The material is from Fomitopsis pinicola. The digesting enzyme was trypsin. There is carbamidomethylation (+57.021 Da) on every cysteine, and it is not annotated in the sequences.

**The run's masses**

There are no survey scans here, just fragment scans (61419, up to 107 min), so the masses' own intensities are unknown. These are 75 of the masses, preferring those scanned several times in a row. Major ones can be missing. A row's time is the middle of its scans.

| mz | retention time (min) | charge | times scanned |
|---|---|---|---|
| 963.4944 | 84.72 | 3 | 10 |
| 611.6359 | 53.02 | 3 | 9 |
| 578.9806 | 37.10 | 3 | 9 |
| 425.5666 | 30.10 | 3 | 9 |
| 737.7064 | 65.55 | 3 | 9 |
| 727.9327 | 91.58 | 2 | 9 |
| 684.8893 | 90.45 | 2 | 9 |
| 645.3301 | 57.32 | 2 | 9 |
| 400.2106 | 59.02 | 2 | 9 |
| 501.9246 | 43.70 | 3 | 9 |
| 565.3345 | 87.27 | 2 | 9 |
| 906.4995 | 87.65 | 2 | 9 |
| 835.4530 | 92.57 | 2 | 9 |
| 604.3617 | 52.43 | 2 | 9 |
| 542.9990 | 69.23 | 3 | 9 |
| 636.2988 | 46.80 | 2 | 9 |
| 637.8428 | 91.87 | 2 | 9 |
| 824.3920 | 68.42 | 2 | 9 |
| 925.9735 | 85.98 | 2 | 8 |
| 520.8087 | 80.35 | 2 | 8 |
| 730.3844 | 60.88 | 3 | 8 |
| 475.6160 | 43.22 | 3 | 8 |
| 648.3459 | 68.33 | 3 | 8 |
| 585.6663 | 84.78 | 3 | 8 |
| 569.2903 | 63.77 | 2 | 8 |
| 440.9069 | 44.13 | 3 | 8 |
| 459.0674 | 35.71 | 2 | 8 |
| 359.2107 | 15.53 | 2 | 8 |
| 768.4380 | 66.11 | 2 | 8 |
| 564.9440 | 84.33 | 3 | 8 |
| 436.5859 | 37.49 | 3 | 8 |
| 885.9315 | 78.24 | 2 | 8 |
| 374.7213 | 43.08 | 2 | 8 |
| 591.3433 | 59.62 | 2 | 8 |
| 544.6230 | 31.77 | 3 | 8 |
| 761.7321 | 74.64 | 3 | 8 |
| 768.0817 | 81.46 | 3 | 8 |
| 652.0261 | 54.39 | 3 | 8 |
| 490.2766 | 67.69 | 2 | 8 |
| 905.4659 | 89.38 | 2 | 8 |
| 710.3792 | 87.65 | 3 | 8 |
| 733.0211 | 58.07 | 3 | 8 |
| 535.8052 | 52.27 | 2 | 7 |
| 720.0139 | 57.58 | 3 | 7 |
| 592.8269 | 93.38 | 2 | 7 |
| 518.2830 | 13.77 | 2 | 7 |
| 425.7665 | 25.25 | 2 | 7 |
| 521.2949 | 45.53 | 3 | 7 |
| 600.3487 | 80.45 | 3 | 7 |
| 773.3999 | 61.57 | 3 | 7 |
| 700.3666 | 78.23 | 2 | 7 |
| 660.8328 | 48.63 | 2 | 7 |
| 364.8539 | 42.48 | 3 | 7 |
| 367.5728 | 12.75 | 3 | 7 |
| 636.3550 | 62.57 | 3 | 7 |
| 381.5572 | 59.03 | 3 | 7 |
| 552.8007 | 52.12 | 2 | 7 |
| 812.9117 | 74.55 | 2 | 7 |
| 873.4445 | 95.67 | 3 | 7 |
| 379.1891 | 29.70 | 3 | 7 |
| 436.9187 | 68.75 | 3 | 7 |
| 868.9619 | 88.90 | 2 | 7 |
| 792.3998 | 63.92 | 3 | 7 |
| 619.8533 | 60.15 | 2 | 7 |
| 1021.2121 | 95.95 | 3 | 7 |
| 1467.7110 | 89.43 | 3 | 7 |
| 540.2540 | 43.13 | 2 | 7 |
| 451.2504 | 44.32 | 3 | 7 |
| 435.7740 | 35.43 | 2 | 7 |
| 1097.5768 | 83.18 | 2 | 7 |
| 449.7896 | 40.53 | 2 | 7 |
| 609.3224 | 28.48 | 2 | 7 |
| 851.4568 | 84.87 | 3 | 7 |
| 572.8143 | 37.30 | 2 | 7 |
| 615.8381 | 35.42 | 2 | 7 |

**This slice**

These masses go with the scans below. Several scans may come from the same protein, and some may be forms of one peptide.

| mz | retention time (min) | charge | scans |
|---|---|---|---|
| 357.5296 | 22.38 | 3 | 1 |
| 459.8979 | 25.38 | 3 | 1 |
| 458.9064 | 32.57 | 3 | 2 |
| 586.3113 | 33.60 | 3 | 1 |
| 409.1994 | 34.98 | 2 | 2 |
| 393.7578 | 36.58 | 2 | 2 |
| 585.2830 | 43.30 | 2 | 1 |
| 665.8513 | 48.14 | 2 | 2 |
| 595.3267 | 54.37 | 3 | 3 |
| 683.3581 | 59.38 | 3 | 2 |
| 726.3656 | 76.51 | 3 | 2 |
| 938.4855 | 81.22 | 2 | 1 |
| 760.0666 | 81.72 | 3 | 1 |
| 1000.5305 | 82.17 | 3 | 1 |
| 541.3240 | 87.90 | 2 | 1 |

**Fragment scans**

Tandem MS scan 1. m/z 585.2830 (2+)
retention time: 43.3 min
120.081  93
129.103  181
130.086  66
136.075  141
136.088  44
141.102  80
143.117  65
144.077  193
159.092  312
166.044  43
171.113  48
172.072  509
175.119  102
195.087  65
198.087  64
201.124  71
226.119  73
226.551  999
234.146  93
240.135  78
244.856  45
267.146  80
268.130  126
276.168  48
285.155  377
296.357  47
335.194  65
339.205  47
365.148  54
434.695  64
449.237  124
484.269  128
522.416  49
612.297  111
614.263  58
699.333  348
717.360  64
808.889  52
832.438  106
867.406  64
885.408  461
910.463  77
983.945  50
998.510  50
Matched peaks: 234.146 y2 +SK; 335.194 y3 +T; 449.237 y4 +N; 612.297 y5 +Y; 699.333 y6 +S; 885.408 y7 +W; 998.510 y8 +L; 172.072 b2 +NG; 285.155 b3 +L; 129.103 y1-H2O; 130.086 y1-NH3; 867.406 y7-H2O; 434.695 y7-NH3++; 267.146 b3-H2O; 268.130 b3-NH3; 144.077 a2; 143.117 GL-CO internal; 171.113 GL internal; 365.148 SYN internal; 136.075 imm(Y); 159.092 imm(W)
Proposed sequence: NGLWSYNTSK
Conf.: very high, 99%
Other contenders: none close
Protein: NAD-binding protein (FOMPIDRAFT_76463, S8FUQ4, Fomitopsis schrenkii)

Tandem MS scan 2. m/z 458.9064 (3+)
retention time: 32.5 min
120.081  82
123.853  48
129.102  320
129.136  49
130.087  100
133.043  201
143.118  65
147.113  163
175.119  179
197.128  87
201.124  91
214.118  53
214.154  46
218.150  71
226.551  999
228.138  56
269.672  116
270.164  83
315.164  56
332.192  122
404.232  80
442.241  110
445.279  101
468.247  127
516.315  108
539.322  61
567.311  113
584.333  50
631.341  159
Matched peaks: 147.113 y1 +K; 218.150 y2 +A; 332.192 y3 +N; 445.279 y4 +L; 516.315 y5 +A; 631.341 y6 +D; 584.333 b5; 129.102 y1-H2O; 130.087 y1-NH3; 201.124 y2-NH3; 315.164 y3-NH3; 468.247 b4-NH3; 567.311 b5-NH3; 214.154 a2; 133.043 imm(C(cam))
Proposed sequence: QLKDVCDALNAK
Conf.: very high, 99%
Other contenders: none close
Protein: NAD-binding protein (FOMPIDRAFT_76463, S8FUQ4, Fomitopsis schrenkii)

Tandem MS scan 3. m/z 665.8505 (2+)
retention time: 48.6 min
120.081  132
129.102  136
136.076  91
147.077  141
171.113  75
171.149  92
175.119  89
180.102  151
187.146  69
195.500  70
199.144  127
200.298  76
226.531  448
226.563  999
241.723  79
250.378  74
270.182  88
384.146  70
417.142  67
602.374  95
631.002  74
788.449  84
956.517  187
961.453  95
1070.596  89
Matched peaks: no ion series assigned
Proposed sequence: no confident match

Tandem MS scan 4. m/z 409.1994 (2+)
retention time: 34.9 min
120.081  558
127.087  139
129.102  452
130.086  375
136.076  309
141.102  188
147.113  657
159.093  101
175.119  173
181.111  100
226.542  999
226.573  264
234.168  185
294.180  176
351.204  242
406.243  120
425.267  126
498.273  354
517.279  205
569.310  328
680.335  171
Matched peaks: 147.113 y1 +K; 294.180 y2 +F; 351.204 y3 +G; 498.273 y4 +F; 569.310 y5 +A; 129.102 y1-H2O; 130.086 y1-NH3; 120.081 imm(F)
Proposed sequence: M[Oxidation]TAFGFK
Conf.: very high, 99%
Other contenders: none close
Protein: NAD-binding protein (FOMPIDRAFT_76463, S8FUQ4, Fomitopsis schrenkii)

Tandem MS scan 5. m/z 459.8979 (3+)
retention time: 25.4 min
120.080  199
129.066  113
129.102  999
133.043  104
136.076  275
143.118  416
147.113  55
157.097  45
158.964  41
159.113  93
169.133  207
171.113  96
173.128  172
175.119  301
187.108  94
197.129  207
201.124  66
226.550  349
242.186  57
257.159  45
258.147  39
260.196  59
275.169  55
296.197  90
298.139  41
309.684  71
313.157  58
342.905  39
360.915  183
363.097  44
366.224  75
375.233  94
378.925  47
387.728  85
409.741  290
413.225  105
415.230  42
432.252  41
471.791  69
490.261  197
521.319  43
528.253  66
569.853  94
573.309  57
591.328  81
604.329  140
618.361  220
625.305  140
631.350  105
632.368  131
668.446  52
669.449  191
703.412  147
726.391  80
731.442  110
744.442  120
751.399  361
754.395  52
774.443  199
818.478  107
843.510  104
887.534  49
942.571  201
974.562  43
Matched peaks: 175.119 y1 +R; 432.252 y3 +KE; 632.368 y5 +SI; 703.412 y6 +A; 774.443 y7 +A; 387.728 y7++; 887.534 y8 +L; 974.562 y9 +S; 625.305 y11++ +CD; 129.066 b2 +AG; 415.230 y3-NH3; 133.043 imm(C(cam))
Proposed sequence: AGCDSLAASIKER
Conf.: very high, 99%
Other contenders: none close
Protein: NAD-binding protein (FOMPIDRAFT_76463, S8FUQ4, Fomitopsis schrenkii)

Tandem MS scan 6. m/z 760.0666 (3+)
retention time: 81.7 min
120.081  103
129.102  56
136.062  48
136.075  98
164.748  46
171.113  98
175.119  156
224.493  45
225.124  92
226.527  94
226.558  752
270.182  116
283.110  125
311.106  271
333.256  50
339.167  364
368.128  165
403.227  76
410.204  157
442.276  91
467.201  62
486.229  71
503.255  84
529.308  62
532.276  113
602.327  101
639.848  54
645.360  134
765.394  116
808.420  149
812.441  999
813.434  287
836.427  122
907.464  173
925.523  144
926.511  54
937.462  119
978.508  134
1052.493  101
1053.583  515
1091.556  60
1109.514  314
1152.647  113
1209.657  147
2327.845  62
Matched peaks: 503.255 y5; 602.327 y6 +V; 765.394 y7 +Y; 836.427 y8 +A; 907.464 y9 +A; 978.508 y10 +A; 171.113 b2 +VA; 270.182 b3 +V; 129.102 y1-H2O; 486.229 y5-NH3; 410.204 y8-NH3++; 136.075 imm(Y)
Proposed sequence: VAVVTGGGSGIGTMIAAAYVQNGGK
Conf.: high, 90%
Other contenders: none close
Protein: NAD-binding protein (FOMPIDRAFT_76463, S8FUQ4, Fomitopsis schrenkii)
Probably co-isolated: M[Oxidation]YGVGAIPWSPLGR (2+, m/z 760.39): 175.119 y1; 311.106 b2; 368.128 b3; 442.276 y4; 529.308 y5; 812.441 y7; 925.523 y8; 1053.583 y10; 1152.647 y11

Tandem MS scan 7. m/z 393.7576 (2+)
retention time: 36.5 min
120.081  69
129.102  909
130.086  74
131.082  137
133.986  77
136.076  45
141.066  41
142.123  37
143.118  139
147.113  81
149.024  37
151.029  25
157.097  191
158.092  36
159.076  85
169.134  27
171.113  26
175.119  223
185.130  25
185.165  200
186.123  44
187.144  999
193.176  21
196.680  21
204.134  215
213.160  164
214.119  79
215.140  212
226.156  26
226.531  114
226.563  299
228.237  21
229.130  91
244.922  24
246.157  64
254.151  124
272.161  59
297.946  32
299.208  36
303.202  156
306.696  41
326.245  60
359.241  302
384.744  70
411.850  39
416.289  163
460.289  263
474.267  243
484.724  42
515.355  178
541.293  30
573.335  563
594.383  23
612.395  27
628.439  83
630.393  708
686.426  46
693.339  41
Matched peaks: 147.113 y1 +K; 204.134 y2 +G; 303.202 y3 +V; 416.289 y4 +L; 515.355 y5 +V; 628.439 y6 +L; 159.076 b2 +GT; 272.161 b3 +L; 129.102 y1-H2O; 130.086 y1-NH3; 186.123 y2-H2O; 141.066 b2-H2O; 254.151 b3-H2O; 131.082 a2
Proposed sequence: GTLVLVGK
Conf.: high, 85%
Other contenders: GTLVIVGK [very low, 15%]
These differ only by I and L, which have the same mass.
Protein: ClpP/crotonase (FOMPIDRAFT_1117410, S8ED20, Fomitopsis schrenkii)

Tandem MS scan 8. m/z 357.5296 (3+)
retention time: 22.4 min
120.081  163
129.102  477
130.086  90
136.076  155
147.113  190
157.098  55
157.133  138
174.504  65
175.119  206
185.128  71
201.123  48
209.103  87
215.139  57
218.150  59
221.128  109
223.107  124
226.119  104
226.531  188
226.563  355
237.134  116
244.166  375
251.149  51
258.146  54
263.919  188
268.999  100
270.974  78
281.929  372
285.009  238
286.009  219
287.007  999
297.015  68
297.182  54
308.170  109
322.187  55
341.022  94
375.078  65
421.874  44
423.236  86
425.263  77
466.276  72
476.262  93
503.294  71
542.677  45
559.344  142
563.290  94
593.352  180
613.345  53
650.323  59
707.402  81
Matched peaks: 175.119 y1 +R; 425.263 y3 +IH; 593.352 y5 +PA; 297.182 y5++; 707.402 y6 +N; 201.123 b2 +LS; 136.076 imm(Y)
Proposed sequence: LSYNPAIHR
Conf.: moderate, 75%
Other contenders: none close
Protein: ATP-dependent DNA helicase II subunit 2 (FOMPIDRAFT_152276, S8F8W1, Fomitopsis schrenkii), if the peptide is right

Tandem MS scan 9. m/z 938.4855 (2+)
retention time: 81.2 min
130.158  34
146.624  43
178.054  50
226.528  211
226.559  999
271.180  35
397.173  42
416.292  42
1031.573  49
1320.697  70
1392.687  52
Matched peaks: 416.292 y4; 1031.573 y10; 1320.697 y13 +SAM; 397.173 b4-NH3
Proposed sequence: QVGEAASAMSVSGVWGVIK
Conf.: low, 60%
Other contenders: none close
Protein: ClpP/crotonase (FOMPIDRAFT_1117410, S8ED20, Fomitopsis schrenkii), if the peptide is right

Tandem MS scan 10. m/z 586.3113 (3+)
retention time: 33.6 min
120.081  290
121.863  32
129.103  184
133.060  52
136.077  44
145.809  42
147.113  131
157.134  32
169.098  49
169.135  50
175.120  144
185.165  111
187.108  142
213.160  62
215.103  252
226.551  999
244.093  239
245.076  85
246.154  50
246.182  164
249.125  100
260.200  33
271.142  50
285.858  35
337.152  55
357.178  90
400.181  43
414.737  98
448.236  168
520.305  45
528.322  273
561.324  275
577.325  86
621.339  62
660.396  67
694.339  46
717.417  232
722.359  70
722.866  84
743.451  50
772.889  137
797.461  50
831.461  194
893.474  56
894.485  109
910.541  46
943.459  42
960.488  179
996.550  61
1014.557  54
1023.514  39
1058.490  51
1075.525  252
Matched peaks: 175.120 y1 +R; 246.154 y2 +A; 414.737 y7++; 621.339 y11++; 722.359 y13++ +SD; 772.889 y14++ +T; 213.160 b2 +VL; 185.165 a2; 722.866 y13++ isotope
Proposed sequence: VLTSDAVQDPTRVEAR
Conf.: high, 90%
Other contenders: none close
Protein: PRP3-domain-containing protein (FOMPIDRAFT_1132721, S8DPS2, Fomitopsis schrenkii)

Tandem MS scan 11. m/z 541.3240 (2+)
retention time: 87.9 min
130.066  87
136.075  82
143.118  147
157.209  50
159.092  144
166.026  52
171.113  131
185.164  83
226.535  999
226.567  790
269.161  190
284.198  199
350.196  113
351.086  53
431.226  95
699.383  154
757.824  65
Matched peaks: 171.113 b2 +GI; 143.118 a2; 136.075 imm(Y)
Proposed sequence: GIYGAVFKVK
Conf.: low, 60%
Other contenders: none close
Protein: PRP3-domain-containing protein (FOMPIDRAFT_1132721, S8DPS2, Fomitopsis schrenkii), if the peptide is right

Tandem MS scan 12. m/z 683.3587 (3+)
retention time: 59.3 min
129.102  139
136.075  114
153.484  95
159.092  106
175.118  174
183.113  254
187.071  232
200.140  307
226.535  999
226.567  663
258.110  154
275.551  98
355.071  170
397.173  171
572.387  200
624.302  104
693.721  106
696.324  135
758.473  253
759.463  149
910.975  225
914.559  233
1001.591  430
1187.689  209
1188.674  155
Matched peaks: 175.118 y1 +R; 572.387 y5; 758.473 y6 +W; 914.559 y8 +GV; 1001.591 y9 +S; 1187.689 y11 +SV; 910.975 y18++; 397.173 b4-NH3; 696.324 b8-H2O; 200.140 a2; 187.071 GE internal; 258.110 GEA internal; 159.092 imm(W)
Proposed sequence: QVGEAASAM[Oxidation]SVSGVWGVIKR
Conf.: high, 90%
Other contenders: none close
Protein: ClpP/crotonase (FOMPIDRAFT_1117410, S8ED20, Fomitopsis schrenkii)

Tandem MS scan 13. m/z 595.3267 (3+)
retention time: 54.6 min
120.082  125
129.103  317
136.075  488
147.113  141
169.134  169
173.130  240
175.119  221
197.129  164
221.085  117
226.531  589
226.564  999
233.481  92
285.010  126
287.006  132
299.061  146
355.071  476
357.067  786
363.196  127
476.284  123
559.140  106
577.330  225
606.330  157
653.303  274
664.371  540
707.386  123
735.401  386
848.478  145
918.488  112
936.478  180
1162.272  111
Matched peaks: 175.119 y1 +R; 363.196 y3 +TS; 476.284 y4 +L; 577.330 y5 +T; 664.371 y6 +S; 735.401 y7 +A; 848.478 y8 +L; 606.330 b6; 707.386 b7 +T; 936.478 b9 +TQ; 918.488 b9-H2O
Proposed sequence: AAVNHLTTQLASTLTSR
Conf.: very high, 99%
Other contenders: none close
Protein: NAD-binding protein (FOMPIDRAFT_76463, S8FUQ4, Fomitopsis schrenkii)

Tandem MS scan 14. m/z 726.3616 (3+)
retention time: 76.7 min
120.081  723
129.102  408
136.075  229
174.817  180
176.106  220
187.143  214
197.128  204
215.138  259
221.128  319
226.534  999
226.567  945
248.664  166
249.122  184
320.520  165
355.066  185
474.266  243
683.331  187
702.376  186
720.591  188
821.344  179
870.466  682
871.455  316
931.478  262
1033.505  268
Matched peaks: 474.266 y4; 702.376 y6 +LD; 870.466 y8 +PA; 249.122 b2 +FT; 221.128 a2; 120.081 imm(F)
Proposed sequence: FTEQFVSHALM[Oxidation]PALDAVER
Conf.: low, 60%
Other contenders: none close
Protein: ClpP/crotonase (FOMPIDRAFT_1117410, S8ED20, Fomitopsis schrenkii), if the peptide is right

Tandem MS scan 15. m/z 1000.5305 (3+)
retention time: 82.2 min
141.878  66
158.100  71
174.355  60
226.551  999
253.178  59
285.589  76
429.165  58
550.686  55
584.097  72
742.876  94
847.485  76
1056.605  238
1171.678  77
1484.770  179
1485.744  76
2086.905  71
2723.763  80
Matched peaks: 1056.605 y10; 1484.770 y14; 742.876 y14++; 1171.678 b10; 429.165 PTDD internal
Proposed sequence: MIKPVNYIVITDGAPTDDPEAVIVTTAR
Conf.: low, 60%
Other contenders: none close
Protein: VWFA domain-containing protein (FOMPIDRAFT_1125795, S8FKA5, Fomitopsis schrenkii), if the peptide is right

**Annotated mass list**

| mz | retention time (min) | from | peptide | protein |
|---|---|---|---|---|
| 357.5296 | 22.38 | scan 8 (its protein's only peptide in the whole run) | LSYNPAIHR (uncertain) | ATP-dependent DNA helicase II subunit 2 (S8F8W1), if the peptide is right (rests on one peptide) |
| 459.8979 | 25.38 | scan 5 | AGCDSLAASIKER | NAD-binding protein (S8FUQ4) |
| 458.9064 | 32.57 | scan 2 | QLKDVCDALNAK | NAD-binding protein (S8FUQ4) |
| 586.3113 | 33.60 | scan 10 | VLTSDAVQDPTRVEAR | PRP3-domain-containing protein (S8DPS2) |
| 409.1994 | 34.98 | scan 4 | M[Oxidation]TAFGFK | NAD-binding protein (S8FUQ4) |
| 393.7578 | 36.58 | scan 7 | GTLVLVGK | ClpP/crotonase (S8ED20) |
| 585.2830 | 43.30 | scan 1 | NGLWSYNTSK | NAD-binding protein (S8FUQ4) |
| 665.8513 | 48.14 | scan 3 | not assigned | - |
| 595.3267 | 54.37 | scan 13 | AAVNHLTTQLASTLTSR | NAD-binding protein (S8FUQ4) |
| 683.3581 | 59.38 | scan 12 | QVGEAASAM[Oxidation]SVSGVWGVIKR | ClpP/crotonase (S8ED20) |
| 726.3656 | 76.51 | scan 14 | FTEQFVSHALM[Oxidation]PALDAVER (uncertain) | ClpP/crotonase (S8ED20), if the peptide is right |
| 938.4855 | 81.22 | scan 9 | QVGEAASAMSVSGVWGVIK (uncertain) | ClpP/crotonase (S8ED20), if the peptide is right |
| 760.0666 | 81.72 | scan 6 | VAVVTGGGSGIGTMIAAAYVQNGGK | NAD-binding protein (S8FUQ4) |
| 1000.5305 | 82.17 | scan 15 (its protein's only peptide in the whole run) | MIKPVNYIVITDGAPTDDPEAVIVTTAR (uncertain) | VWFA domain-containing protein (S8FKA5), if the peptide is right (rests on one peptide) |
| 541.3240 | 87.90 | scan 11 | GIYGAVFKVK (uncertain) | PRP3-domain-containing protein (S8DPS2), if the peptide is right |

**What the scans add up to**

- Scans 1, 2, 4, 5, 6 and 13: 6 peptides of NAD-binding protein (FOMPIDRAFT_76463, S8FUQ4, Fomitopsis schrenkii). These scans cover residues 18-42, 52-63, 79-91, 176-202 and 218-224 of its 282 residues.
- Scans 7 and 12: 2 peptides of ClpP/crotonase (FOMPIDRAFT_1117410, S8ED20, Fomitopsis schrenkii). These scans cover residues 74-81 and 227-246 of its 276 residues. Scans 9 and 14 may belong here too.